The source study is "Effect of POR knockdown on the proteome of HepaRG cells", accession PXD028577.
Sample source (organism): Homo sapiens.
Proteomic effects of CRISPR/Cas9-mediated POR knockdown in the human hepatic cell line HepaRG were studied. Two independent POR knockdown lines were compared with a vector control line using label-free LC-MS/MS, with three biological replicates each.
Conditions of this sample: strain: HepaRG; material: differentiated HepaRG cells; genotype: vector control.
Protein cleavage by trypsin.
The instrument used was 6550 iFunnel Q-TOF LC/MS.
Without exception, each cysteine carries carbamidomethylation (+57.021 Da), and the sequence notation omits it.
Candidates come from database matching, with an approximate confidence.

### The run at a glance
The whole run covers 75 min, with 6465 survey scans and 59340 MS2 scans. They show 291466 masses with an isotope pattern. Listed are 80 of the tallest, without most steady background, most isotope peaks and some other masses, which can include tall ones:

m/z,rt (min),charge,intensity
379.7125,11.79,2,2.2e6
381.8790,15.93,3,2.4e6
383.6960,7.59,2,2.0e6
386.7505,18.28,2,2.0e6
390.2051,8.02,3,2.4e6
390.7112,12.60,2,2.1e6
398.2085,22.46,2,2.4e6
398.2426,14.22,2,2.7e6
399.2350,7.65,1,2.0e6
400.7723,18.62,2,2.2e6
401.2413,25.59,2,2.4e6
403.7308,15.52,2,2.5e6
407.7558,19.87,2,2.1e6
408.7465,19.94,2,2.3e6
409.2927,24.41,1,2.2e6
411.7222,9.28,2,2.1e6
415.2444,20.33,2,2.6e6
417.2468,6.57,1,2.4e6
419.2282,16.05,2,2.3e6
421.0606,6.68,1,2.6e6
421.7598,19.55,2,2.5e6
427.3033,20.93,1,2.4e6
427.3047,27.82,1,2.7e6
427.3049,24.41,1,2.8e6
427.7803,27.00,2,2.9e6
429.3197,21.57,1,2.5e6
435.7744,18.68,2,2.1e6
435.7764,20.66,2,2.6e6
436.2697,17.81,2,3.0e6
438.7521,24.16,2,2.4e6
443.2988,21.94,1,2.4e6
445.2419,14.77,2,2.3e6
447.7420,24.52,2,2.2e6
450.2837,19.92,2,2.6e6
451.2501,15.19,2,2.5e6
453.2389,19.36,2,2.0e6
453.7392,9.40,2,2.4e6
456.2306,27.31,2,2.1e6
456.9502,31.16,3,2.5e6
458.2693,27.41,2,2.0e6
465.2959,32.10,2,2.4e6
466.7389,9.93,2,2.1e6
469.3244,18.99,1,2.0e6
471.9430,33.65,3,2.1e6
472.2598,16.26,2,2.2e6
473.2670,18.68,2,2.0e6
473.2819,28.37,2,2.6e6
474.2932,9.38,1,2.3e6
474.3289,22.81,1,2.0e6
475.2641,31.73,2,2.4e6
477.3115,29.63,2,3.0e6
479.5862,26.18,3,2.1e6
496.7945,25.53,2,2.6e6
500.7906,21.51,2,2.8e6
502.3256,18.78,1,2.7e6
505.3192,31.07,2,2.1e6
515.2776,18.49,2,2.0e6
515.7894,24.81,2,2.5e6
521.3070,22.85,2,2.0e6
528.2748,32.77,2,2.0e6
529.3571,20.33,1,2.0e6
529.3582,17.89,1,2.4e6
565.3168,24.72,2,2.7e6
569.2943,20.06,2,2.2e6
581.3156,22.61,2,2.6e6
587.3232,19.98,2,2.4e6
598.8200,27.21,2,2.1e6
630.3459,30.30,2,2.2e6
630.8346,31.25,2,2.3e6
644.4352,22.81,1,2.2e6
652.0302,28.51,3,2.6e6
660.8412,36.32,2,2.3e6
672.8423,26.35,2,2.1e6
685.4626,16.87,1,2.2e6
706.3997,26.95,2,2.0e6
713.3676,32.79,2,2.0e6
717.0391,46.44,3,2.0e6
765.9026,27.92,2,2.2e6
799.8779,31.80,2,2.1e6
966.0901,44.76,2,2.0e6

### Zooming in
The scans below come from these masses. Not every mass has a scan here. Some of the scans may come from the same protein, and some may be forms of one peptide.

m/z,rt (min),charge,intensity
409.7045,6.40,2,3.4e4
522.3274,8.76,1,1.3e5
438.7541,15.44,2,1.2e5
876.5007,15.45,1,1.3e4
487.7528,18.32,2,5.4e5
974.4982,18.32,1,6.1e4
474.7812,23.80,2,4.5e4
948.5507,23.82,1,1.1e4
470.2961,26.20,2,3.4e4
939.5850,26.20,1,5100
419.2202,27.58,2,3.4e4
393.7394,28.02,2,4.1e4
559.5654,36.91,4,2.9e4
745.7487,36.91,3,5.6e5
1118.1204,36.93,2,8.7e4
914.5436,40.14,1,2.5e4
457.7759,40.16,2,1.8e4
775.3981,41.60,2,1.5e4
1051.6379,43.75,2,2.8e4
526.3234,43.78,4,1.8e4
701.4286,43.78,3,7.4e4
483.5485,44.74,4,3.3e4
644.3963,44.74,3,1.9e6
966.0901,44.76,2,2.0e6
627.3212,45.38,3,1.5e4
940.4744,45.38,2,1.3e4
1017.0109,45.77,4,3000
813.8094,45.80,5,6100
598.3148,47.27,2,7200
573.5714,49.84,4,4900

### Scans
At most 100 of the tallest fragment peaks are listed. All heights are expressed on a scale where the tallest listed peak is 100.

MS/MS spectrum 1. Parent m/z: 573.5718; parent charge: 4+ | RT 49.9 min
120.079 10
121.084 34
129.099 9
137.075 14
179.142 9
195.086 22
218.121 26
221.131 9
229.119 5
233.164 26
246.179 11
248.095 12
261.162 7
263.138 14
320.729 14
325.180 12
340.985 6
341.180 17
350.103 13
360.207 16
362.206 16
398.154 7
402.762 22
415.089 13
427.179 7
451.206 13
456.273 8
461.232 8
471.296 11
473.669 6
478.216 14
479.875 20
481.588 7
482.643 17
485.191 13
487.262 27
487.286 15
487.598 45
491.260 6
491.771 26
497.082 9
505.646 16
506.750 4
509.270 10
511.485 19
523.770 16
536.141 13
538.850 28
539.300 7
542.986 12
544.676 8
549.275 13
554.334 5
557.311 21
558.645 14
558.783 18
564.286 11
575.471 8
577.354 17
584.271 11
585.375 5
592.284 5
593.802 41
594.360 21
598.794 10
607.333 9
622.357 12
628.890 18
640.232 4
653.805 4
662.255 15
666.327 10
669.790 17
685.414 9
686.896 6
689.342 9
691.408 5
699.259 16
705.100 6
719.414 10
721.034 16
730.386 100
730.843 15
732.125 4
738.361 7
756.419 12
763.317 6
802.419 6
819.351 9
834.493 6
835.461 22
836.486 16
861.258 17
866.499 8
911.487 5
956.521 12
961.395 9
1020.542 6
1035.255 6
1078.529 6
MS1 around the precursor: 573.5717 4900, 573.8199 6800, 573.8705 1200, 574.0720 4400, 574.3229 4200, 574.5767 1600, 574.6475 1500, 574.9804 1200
Annotated peaks: 246.179 [y2], 730.386 [y12++], 487.262 [y12+++], 835.461 [y14++], 557.311 [y14+++], 261.162 [b2], 362.206 [b3], 509.270 [b4], 622.357 [b5], 719.414 [b6], 956.521 [y16-H2O++], 491.260 [b4-H2O], 233.164 [a2], 594.360 [a5], 471.296 [internal-FLPL], 120.079 [imm. F], 487.598 [y12+++ M+1]
Ranked matches: {"LFTFLPLPEIDHIMQLHVK": "90%"}

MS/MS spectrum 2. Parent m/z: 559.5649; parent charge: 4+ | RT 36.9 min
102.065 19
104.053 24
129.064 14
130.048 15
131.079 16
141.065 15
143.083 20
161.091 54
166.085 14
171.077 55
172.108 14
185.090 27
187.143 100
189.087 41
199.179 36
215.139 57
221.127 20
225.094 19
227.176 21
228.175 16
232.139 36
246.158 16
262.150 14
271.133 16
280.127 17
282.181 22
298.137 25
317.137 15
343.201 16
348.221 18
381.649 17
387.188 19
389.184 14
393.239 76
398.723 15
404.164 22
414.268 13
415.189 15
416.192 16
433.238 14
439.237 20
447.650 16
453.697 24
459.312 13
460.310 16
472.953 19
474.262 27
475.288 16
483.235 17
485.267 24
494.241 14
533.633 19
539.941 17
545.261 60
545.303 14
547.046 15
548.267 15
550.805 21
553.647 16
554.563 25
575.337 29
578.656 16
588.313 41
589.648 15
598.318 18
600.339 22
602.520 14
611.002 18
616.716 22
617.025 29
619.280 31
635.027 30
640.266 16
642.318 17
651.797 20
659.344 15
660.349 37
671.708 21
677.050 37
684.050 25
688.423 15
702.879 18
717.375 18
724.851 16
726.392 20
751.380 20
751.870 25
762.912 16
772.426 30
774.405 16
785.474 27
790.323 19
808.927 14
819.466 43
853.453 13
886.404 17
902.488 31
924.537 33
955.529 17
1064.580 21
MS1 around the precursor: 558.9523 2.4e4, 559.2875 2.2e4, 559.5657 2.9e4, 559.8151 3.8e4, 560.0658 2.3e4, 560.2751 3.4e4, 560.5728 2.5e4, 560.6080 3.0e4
Annotated peaks: 460.310 [y4], 575.337 [y5], 688.423 [y6], 785.474 [y7], 393.239 [y7++], 762.912 [y14++], 819.466 [y15++], 924.537 [y17++], 189.087 [b2], 598.318 [b6], 774.405 [b15++], 171.077 [b2-H2O], 588.313 [b11-NH3++], 660.349 [b13-NH3++], 717.375 [b14-NH3++], 161.091 [a2], 282.181 [internal-APL]
Ranked matches: {"STQAPLIIRPDSGNPLDTVLK": "90%"}

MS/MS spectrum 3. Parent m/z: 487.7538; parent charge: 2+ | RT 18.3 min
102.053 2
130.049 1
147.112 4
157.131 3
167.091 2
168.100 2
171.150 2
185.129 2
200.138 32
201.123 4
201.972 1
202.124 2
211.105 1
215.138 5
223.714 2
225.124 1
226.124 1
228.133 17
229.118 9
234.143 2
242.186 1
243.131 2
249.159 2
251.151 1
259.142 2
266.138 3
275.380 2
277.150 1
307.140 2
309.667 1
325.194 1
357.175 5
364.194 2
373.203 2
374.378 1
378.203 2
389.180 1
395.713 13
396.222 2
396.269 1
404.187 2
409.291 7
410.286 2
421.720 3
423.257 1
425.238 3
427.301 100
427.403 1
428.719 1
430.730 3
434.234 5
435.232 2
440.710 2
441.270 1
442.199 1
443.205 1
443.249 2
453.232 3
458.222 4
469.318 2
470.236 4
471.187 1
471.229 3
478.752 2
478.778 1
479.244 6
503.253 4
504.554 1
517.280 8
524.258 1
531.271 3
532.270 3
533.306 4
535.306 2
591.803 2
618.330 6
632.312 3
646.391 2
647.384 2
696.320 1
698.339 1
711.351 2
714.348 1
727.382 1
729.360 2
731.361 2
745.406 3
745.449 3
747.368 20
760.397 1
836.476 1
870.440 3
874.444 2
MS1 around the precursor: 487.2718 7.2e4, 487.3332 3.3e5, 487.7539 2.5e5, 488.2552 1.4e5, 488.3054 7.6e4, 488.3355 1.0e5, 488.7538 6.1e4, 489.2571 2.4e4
Annotated peaks: 147.112 [y1], 307.140 [y2], 517.280 [y4], 259.142 [y4++], 618.330 [y5], 309.667 [y5++], 747.368 [y6], 430.730 [y7++], 228.133 [b2], 357.175 [b3], 458.222 [b4], 729.360 [y6-H2O], 421.720 [y7-H2O++], 211.105 [b2-NH3], 200.138 [a2], 102.053 [imm. E]
Ranked matches: {"NLETPLCK": "99%"}

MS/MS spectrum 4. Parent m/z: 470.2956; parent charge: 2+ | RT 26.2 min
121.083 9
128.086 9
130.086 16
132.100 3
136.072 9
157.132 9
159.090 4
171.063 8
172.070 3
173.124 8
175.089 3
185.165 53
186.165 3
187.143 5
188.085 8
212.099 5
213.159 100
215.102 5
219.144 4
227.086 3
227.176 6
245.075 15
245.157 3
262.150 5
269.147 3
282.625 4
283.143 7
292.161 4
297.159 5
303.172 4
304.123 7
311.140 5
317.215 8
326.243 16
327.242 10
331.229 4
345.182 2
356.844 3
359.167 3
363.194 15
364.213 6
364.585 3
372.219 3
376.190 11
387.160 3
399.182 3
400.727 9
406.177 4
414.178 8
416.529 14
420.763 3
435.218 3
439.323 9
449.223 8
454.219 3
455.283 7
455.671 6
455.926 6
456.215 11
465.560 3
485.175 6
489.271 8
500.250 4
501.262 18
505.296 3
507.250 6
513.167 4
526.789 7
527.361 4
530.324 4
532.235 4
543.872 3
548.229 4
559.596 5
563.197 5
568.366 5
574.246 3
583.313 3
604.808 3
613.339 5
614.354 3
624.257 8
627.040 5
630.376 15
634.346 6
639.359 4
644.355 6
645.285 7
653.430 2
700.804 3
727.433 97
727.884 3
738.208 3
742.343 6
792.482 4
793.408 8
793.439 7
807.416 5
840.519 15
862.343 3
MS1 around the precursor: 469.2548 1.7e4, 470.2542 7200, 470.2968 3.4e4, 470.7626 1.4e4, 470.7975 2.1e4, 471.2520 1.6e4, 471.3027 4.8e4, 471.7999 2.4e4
Annotated peaks: 372.219 [y4], 501.262 [y5], 614.354 [y6], 727.433 [y7], 840.519 [y8], 420.763 [y8++], 213.159 [b2], 326.243 [b3], 439.323 [b4], 568.366 [b5], 130.086 [y1-NH3], 185.165 [a2], 227.176 [internal-LL]
Ranked matches: {"VLLLEAGPK": "98%"}

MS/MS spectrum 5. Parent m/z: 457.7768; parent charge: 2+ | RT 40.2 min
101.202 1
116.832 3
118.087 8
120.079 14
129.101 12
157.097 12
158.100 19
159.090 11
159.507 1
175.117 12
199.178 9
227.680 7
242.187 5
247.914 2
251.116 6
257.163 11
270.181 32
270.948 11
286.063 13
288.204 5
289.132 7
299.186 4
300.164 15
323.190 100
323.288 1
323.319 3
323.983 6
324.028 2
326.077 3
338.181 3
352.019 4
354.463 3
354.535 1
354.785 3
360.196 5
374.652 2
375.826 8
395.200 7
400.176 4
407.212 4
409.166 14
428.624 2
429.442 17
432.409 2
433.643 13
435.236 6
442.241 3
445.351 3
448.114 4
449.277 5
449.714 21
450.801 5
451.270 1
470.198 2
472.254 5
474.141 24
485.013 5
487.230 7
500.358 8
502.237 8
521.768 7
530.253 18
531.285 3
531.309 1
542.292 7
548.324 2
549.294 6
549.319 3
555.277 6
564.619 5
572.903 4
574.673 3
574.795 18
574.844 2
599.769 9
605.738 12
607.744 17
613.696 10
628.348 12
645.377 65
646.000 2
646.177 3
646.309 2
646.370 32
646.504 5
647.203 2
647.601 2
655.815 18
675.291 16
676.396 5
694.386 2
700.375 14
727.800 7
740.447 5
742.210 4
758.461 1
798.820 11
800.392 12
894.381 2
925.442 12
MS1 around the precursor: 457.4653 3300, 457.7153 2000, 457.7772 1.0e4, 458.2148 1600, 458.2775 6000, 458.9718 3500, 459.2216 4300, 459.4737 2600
Annotated peaks: 175.117 [y1], 288.204 [y2], 451.270 [y3], 548.324 [y4], 645.377 [y5], 323.190 [y5++], 758.461 [y6], 157.097 [b1], 270.181 [b2], 740.447 [b6], 531.285 [y4-NH3], 628.348 [y5-NH3], 129.101 [a1], 242.187 [a2]
Ranked matches: {"[Carbamyl]-LLPPYLR": "85%"}

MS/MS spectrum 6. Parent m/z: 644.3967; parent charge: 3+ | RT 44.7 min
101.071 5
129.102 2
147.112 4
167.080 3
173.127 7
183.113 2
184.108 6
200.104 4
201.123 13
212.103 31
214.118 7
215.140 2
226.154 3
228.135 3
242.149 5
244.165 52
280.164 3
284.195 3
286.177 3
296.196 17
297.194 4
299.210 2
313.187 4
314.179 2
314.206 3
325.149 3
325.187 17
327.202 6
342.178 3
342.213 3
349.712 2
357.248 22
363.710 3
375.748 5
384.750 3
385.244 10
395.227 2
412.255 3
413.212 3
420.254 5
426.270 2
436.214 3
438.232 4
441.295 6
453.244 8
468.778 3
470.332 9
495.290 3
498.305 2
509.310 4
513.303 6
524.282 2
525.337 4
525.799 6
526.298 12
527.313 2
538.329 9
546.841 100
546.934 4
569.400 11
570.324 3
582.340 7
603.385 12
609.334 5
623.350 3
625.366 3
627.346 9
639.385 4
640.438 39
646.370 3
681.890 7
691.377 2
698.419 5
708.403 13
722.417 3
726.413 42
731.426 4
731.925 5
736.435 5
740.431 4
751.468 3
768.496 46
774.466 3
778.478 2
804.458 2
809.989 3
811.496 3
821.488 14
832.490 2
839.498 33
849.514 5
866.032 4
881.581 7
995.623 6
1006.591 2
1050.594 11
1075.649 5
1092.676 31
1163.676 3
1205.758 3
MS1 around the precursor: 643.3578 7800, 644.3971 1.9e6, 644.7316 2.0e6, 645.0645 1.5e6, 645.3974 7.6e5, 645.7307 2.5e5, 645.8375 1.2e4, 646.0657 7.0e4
Annotated peaks: 147.112 [y1], 244.165 [y2], 357.248 [y3], 470.332 [y4], 569.400 [y5], 640.438 [y6], 768.496 [y7], 384.750 [y7++], 881.581 [y8], 441.295 [y8++], 995.623 [y9], 1092.676 [y10], 546.841 [y10++], 1205.758 [y11], 603.385 [y11++], 866.032 [y17++], 201.123 [b2], 314.206 [b3], 385.244 [b4], 513.303 [b5], 570.324 [b6], 627.346 [b7], 726.413 [b8], 839.498 [b9], 1050.594 [b11], 1163.676 [b12], 129.102 [y1-H2O], 226.154 [y2-H2O], 751.468 [y7-NH3], 1075.649 [y10-NH3], 538.329 [y10-NH3++], 183.113 [b2-H2O], 296.196 [b3-H2O], 495.290 [b5-H2O], 609.334 [b7-H2O], 708.403 [b8-H2O], 821.488 [b9-H2O], 173.127 [a2], 698.419 [a8], 811.496 [a9], 184.108 [internal-PN-CO], 200.104 [internal-AQ], 212.103 [internal-PN], 214.118 [internal-GGV], 215.140 [internal-TI], 228.135 [internal-NI], 242.149 [internal-IQ], 284.195 [internal-AVL], 286.177 [internal-TIA], 313.187 [internal-IAQ], 325.187 [internal-LPN], 327.202 [internal-GGVL], 342.178 [internal-QGGV], 412.255 [internal-IQAV], 453.244 [internal-PNIQ], 524.282 [internal-PNIQA], 623.350 [internal-PNIQAV], 101.071 [imm. Q]
Ranked matches: {"VTIAQGGVLPNIQAVLLPK": "99%"}

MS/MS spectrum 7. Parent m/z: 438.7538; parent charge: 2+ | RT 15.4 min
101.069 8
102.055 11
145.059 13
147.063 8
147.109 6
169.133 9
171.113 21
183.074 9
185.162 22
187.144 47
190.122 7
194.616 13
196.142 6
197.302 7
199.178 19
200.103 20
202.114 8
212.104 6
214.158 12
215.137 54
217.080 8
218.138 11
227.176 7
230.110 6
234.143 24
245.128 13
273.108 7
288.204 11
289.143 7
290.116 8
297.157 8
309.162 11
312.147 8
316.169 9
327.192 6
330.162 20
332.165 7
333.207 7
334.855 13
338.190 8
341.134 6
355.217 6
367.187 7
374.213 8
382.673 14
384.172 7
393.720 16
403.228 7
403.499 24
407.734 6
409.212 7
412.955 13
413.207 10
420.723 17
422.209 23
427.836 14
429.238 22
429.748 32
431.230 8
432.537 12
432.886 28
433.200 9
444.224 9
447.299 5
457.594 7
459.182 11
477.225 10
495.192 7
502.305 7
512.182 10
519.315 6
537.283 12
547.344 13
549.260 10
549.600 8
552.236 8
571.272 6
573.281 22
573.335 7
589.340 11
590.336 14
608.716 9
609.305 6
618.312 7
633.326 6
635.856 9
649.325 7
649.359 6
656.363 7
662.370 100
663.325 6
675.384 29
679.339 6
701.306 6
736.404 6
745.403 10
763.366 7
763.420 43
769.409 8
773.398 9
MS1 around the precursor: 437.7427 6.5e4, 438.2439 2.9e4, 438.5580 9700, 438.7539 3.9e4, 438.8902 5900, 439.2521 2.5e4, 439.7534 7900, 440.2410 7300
Annotated peaks: 147.109 [y1], 234.143 [y2], 333.207 [y3], 547.344 [y5], 662.370 [y6], 763.420 [y7], 215.137 [b2], 330.162 [b3], 745.403 [y7-H2O], 312.147 [b3-H2O], 413.207 [b4-H2O], 187.144 [a2], 429.748 [prec-H2O++]
Ranked matches: {"LTDTLVSK": "95%"}

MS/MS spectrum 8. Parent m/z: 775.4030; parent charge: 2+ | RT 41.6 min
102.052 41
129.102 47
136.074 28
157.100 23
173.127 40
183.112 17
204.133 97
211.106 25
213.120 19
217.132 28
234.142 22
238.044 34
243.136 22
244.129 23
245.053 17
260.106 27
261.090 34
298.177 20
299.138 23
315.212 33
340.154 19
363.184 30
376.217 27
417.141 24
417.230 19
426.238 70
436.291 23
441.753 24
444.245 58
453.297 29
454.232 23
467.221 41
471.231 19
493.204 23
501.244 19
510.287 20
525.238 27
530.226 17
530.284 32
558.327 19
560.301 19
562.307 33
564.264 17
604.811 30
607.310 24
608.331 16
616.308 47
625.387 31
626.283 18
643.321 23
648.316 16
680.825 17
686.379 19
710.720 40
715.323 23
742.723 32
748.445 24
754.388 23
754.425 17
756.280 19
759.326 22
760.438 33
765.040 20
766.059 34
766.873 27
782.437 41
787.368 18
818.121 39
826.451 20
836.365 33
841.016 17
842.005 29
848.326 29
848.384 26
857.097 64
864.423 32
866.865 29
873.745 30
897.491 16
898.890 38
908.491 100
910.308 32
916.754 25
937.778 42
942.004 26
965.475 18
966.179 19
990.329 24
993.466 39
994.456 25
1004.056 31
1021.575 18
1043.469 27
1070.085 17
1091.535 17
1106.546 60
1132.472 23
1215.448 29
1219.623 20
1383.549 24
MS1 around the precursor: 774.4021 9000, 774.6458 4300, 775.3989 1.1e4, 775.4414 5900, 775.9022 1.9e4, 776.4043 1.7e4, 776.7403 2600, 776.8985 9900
Annotated peaks: 204.133 [y2], 607.310 [y5], 864.423 [y7], 993.466 [y8], 1106.546 [y9], 1219.623 [y10], 157.100 [b1], 244.129 [b2], 444.245 [b4], 686.379 [b6], 426.238 [b4-H2O], 129.102 [a1], 766.873 [prec-NH3++]
Ranked matches: {"[Carbamyl]-ISSLLEEQFQQGK": "80%"}

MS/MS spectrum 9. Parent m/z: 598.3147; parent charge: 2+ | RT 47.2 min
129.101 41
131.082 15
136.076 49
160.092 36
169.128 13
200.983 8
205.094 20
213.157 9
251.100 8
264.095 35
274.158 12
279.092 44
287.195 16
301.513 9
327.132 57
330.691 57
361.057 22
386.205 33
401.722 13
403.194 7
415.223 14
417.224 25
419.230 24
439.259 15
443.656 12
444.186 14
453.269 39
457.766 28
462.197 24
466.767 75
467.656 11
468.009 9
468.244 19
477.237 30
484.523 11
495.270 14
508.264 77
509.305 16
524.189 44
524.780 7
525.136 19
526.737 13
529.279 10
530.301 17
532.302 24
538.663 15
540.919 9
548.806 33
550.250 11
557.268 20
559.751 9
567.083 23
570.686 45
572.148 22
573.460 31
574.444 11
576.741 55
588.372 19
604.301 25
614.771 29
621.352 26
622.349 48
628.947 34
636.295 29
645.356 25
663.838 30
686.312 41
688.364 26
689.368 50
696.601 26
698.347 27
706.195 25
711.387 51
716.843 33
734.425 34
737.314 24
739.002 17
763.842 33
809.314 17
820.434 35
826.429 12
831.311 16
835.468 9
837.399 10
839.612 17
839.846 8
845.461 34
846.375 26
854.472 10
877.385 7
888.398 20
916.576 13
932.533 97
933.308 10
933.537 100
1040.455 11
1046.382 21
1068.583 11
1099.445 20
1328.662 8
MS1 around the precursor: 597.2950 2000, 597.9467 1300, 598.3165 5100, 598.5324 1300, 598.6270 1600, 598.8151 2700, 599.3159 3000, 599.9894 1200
Annotated peaks: 508.264 [y3], 621.352 [y4], 734.425 [y5], 835.468 [y6], 932.533 [y7], 466.767 [y7++], 264.095 [b2], 462.197 [b4], 688.364 [b6], 457.766 [y7-H2O++], 444.186 [b4-H2O], 557.268 [b5-H2O], 136.076 [imm. Y], 933.537 [y7 M+1]
Ranked matches: {"[Carbamyl]-GYPTLLWFR": "85%"}

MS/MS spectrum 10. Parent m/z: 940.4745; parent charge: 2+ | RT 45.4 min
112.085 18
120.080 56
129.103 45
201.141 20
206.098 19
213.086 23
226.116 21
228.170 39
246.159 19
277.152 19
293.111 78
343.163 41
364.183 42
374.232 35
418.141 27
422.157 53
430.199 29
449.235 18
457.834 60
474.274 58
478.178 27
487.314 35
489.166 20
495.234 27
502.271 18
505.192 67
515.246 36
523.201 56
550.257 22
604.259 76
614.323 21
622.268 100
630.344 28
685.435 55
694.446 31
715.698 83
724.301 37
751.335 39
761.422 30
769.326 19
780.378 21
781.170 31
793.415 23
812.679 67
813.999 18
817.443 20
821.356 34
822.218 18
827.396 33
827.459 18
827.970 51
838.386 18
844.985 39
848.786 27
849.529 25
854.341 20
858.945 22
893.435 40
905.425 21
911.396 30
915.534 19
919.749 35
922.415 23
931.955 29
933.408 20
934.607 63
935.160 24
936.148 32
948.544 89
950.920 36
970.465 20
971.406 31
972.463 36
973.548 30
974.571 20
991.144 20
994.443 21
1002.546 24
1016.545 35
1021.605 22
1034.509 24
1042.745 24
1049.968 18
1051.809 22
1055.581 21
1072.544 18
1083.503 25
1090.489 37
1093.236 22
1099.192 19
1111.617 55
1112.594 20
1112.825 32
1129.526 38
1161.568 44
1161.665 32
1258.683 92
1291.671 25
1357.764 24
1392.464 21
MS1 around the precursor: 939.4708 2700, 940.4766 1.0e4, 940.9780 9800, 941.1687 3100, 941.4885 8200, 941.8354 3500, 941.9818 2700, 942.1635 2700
Annotated peaks: 374.232 [y3], 487.314 [y4], 948.544 [y8], 1111.617 [y9], 1258.683 [y10], 1357.764 [y11], 858.945 [y14++], 293.111 [b2], 422.157 [b3], 523.201 [b4], 622.268 [b5], 769.326 [b6], 129.103 [y1-H2O], 761.422 [y6-NH3], 505.192 [b4-H2O], 604.259 [b5-H2O], 751.335 [b6-H2O], 971.406 [b8-H2O], 931.955 [prec-NH3++], 120.080 [imm. F]
Ranked matches: {"YEETVFYGLQYILNK": "99%"}

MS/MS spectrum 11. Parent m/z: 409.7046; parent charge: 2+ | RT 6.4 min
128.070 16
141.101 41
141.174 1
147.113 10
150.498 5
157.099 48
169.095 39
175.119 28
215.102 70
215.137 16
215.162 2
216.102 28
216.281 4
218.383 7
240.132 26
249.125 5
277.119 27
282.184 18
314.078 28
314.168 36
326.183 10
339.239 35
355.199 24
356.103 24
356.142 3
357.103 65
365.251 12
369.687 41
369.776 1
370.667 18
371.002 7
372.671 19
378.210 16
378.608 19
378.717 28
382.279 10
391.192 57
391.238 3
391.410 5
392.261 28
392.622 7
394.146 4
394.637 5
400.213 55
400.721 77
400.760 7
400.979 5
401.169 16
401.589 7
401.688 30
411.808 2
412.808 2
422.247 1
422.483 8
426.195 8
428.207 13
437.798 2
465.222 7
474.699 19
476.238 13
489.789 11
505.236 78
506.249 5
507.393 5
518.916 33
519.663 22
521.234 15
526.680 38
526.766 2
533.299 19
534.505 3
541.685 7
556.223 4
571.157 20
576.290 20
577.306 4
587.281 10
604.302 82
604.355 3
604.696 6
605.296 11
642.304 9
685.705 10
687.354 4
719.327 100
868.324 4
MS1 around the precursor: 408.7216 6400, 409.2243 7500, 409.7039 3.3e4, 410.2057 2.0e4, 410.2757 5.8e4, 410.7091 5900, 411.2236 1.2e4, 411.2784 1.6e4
Annotated peaks: 175.119 [y1], 391.192 [y3], 505.236 [y4], 604.302 [y5], 719.327 [y6], 215.102 [b2], 314.168 [b3], 428.207 [b4], 587.281 [y5-NH3]
Ranked matches: {"VDVNTDR": "99%"}

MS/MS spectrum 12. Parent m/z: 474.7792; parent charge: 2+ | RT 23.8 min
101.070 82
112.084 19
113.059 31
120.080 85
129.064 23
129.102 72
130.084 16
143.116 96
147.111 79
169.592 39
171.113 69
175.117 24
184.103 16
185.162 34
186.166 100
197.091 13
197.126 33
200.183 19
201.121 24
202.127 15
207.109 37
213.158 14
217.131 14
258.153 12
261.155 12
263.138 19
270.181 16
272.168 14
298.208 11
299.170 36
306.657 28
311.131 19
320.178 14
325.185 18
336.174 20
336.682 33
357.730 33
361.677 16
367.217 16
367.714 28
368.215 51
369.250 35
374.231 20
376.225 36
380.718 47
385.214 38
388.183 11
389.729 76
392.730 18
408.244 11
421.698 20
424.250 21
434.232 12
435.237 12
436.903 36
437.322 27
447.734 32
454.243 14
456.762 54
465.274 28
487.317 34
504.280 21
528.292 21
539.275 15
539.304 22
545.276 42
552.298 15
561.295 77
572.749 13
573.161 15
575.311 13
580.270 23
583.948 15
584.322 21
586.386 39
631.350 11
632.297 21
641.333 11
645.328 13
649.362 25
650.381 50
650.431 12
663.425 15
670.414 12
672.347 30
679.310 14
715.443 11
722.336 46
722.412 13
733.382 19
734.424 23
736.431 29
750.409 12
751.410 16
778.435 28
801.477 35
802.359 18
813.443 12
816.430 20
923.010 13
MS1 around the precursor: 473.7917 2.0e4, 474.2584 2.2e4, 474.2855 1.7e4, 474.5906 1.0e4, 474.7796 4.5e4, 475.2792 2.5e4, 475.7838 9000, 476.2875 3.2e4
Annotated peaks: 147.111 [y1], 261.155 [y2], 374.231 [y3], 487.317 [y4], 650.381 [y5], 778.435 [y6], 389.729 [y6++], 171.113 [b2], 299.170 [b3], 575.311 [b5], 129.102 [y1-H2O], 130.084 [y1-NH3], 143.116 [a2], 101.070 [imm. Q]
Ranked matches: {"GLQYILNK": "98%"}

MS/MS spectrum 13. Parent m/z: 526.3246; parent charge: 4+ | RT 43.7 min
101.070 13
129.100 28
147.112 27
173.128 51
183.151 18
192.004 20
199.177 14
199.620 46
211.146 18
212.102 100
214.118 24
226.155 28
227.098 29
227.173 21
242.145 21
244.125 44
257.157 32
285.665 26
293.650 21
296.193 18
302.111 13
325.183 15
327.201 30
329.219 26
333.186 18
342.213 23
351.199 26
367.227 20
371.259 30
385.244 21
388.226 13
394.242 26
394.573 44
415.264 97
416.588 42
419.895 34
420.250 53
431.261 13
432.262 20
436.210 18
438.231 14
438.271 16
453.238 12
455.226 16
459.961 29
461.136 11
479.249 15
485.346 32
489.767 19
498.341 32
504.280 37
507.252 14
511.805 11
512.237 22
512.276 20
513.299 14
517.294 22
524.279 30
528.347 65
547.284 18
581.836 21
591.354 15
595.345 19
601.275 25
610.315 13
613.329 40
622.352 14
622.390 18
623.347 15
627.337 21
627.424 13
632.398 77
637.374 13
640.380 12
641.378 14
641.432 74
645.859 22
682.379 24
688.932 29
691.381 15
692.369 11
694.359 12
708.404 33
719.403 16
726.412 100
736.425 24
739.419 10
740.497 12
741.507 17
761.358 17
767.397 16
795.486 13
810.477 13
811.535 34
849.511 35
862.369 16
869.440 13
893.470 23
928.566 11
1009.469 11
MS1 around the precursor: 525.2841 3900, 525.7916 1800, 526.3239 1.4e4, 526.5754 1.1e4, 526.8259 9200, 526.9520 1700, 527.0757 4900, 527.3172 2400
Relative to scan 6, the neutral mass is about 171.10 Da heavier. Shared peaks include that scan's b4, b5, b7, b8 and y1. Moved by the same mass: that scan's y2 to 415.264 (y3 here), y3 to 528.347 (y4 here), y4 to 641.432 (y5 here), y5 to 740.497 (y6 here), y6 to 811.535 (y7 here).
Annotated peaks: 147.112 [y1], 415.264 [y3], 528.347 [y4], 641.432 [y5], 740.497 [y6], 811.535 [y7], 688.932 [y12++], 795.486 [y15++], 385.244 [b4], 513.299 [b5], 627.337 [b7], 726.412 [b8], 129.100 [y1-H2O], 199.620 [y3-NH3++], 296.193 [b3-H2O], 610.315 [b7-NH3], 708.404 [b8-H2O], 173.128 [a2], 214.118 [internal-GGV], 325.183 [internal-LPN], 327.201 [internal-GGVL], 438.271 [internal-LPNI], 524.279 [internal-PNIQA], 623.347 [internal-PNIQAV], 101.070 [imm. Q]
Ranked matches: {"VTIAQGGVLPNIQAVLLPK[Carbamyl]K": "90%"}

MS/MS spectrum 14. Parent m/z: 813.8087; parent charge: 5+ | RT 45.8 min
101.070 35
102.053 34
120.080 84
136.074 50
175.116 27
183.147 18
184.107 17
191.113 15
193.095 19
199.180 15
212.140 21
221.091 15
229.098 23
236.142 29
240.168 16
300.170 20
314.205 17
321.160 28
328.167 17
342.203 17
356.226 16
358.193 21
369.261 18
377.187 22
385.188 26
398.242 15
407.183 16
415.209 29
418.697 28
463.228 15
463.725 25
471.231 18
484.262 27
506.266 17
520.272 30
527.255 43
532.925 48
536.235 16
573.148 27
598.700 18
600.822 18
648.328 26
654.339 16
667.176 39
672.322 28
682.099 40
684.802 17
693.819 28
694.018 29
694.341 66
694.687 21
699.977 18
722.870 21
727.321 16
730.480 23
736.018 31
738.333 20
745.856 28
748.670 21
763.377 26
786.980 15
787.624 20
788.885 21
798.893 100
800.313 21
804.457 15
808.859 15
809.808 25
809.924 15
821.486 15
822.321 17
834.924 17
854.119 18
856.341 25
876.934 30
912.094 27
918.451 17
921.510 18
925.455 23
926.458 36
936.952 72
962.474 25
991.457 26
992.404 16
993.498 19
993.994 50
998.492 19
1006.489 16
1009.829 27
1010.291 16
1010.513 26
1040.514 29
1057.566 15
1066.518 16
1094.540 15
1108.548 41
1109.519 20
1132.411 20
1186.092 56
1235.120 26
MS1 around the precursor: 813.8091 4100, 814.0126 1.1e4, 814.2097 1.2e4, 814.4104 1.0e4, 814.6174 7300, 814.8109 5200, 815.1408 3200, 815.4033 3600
Annotated peaks: 415.209 [y3], 300.170 [y5++], 925.455 [y8], 463.228 [y8++], 527.255 [y9++], 693.819 [y12++], 798.893 [y14++], 532.925 [y14+++], 876.934 [y16++], 1040.514 [y19++], 694.018 [y19+++], 926.458 [b10], 463.725 [b10++], 520.272 [b11++], 936.952 [b18++], 993.498 [b19++], 1235.120 [b24++], 328.167 [internal-PMV], 385.188 [internal-PMVG], 471.231 [internal-IYHG], 101.070 [imm. Q], 102.053 [imm. E], 120.080 [imm. F], 136.074 [imm. Y]
Ranked matches: {"AFITHGGANGIYEAIYHGIPMVGVPLFADQPDNIAHMK": "90%"}

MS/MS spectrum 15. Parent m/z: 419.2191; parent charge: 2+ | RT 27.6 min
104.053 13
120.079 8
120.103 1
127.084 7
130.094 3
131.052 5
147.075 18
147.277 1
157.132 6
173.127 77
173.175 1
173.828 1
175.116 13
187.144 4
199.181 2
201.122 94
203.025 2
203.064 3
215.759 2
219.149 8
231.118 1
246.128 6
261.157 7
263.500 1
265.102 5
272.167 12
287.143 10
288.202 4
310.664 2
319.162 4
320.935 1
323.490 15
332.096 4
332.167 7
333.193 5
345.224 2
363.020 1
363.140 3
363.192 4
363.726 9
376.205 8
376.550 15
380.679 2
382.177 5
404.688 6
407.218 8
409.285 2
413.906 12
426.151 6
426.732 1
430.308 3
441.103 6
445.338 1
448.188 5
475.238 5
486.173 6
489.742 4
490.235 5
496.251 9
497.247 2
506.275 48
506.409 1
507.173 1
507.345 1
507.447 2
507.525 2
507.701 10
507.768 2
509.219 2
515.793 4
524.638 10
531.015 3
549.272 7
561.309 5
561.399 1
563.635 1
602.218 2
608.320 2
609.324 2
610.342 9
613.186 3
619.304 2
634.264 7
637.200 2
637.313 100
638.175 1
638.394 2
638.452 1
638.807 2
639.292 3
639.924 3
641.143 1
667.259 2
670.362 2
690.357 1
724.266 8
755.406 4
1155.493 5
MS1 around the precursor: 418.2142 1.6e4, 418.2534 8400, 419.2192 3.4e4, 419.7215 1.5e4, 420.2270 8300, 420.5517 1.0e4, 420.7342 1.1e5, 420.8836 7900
Annotated peaks: 175.116 [y1], 288.202 [y2], 506.275 [y4], 637.313 [y5], 319.162 [y5++], 201.122 [b2], 332.167 [b3], 619.304 [y5-H2O], 173.127 [a2], 104.053 [imm. M]
Ranked matches: {"SLMSMIR": "65%"}

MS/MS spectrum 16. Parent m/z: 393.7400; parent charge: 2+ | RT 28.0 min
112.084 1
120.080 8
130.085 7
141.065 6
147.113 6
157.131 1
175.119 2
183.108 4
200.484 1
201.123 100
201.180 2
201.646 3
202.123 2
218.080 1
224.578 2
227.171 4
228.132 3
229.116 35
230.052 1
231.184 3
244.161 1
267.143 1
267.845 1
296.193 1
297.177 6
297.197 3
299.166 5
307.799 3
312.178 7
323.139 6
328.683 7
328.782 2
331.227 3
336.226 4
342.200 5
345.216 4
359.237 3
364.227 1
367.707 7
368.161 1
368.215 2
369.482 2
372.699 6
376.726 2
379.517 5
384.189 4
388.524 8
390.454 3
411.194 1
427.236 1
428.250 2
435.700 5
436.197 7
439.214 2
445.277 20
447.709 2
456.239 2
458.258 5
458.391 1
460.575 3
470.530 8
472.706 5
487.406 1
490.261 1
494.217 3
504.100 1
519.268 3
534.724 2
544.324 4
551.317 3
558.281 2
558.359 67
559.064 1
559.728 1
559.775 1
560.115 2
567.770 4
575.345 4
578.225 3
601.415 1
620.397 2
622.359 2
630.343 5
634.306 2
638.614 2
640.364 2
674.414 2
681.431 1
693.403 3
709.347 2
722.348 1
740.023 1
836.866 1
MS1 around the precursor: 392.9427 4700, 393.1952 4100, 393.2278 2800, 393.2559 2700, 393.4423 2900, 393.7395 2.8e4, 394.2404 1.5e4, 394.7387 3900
Annotated peaks: 147.113 [y1], 331.227 [y3], 445.277 [y4], 558.359 [y5], 336.226 [y6++], 229.116 [b2], 342.200 [b3], 456.239 [b4], 640.364 [b6], 130.085 [y1-NH3], 428.250 [y4-NH3], 439.214 [b4-NH3], 551.317 [b5-H2O], 622.359 [b6-H2O], 201.123 [a2], 228.132 [internal-IN]
Ranked matches: {"DLINLAK": "45%", "DLLNALK": "10%"}

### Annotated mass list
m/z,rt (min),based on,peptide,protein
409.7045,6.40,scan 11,VDVNTDR,SDF4
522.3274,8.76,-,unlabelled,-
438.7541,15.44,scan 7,LTDTLVSK,KTN1
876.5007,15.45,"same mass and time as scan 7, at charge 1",LTDTLVSK,KTN1
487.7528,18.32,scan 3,NLETPLCK,AK2
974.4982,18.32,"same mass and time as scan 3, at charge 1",NLETPLCK,AK2
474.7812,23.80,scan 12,GLQYILNK,NAMPT
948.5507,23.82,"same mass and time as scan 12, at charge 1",GLQYILNK,NAMPT
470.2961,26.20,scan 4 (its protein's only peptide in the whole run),VLLLEAGPK,CHDH (rests on one peptide)
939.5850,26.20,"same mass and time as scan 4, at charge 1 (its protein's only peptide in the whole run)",VLLLEAGPK,CHDH (rests on one peptide)
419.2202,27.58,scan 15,SLMSMIR (uncertain),"SHTN1, if the peptide is right"
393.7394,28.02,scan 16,DLINLAK (only a guess),"FBL, if the peptide is right"
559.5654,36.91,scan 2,STQAPLIIRPDSGNPLDTVLK,NAMPT
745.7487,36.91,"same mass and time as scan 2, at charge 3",STQAPLIIRPDSGNPLDTVLK,NAMPT
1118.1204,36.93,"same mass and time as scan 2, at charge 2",STQAPLIIRPDSGNPLDTVLK,NAMPT
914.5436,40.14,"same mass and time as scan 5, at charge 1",[Carbamyl]-LLPPYLR,NAMPT
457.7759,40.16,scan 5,[Carbamyl]-LLPPYLR,NAMPT
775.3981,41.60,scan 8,[Carbamyl]-ISSLLEEQFQQGK (uncertain),"RPS8, if the peptide is right"
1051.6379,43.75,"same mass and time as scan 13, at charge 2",VTIAQGGVLPNIQAVLLPK[Carbamyl]K,H2AC18 (or a close relative)
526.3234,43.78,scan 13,VTIAQGGVLPNIQAVLLPK[Carbamyl]K,H2AC18 (or a close relative)
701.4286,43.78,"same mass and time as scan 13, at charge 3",VTIAQGGVLPNIQAVLLPK[Carbamyl]K,H2AC18 (or a close relative)
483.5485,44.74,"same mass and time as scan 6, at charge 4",VTIAQGGVLPNIQAVLLPK,H2AC18 (or a close relative)
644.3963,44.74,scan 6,VTIAQGGVLPNIQAVLLPK,H2AC18 (or a close relative)
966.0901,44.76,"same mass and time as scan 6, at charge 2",VTIAQGGVLPNIQAVLLPK,H2AC18 (or a close relative)
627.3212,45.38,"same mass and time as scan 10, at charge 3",YEETVFYGLQYILNK,NAMPT
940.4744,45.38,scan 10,YEETVFYGLQYILNK,NAMPT
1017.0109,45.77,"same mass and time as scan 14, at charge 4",AFITHGGANGIYEAIYHGIPMVGVPLFADQPDNIAHMK,UGT2B4
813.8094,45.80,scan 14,AFITHGGANGIYEAIYHGIPMVGVPLFADQPDNIAHMK,UGT2B4
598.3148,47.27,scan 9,[Carbamyl]-GYPTLLWFR,TXNDC5
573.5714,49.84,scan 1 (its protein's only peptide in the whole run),LFTFLPLPEIDHIMQLHVK,YARS2 (rests on one peptide)

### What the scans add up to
- Scans 2, 5, 10 and 12: 4 peptides of Nicotinamide phosphoribosyltransferase (NAMPT, P43490). These scans cover residues 54-68, 303-323 and 343-349 of its 491 residues.
- Scans 6 and 13: 2 peptides of Histone H2A type 2-A (H2AC18, Q6FI13). These scans cover residues 101-120 of its 130 residues. Each could also come from a close relative.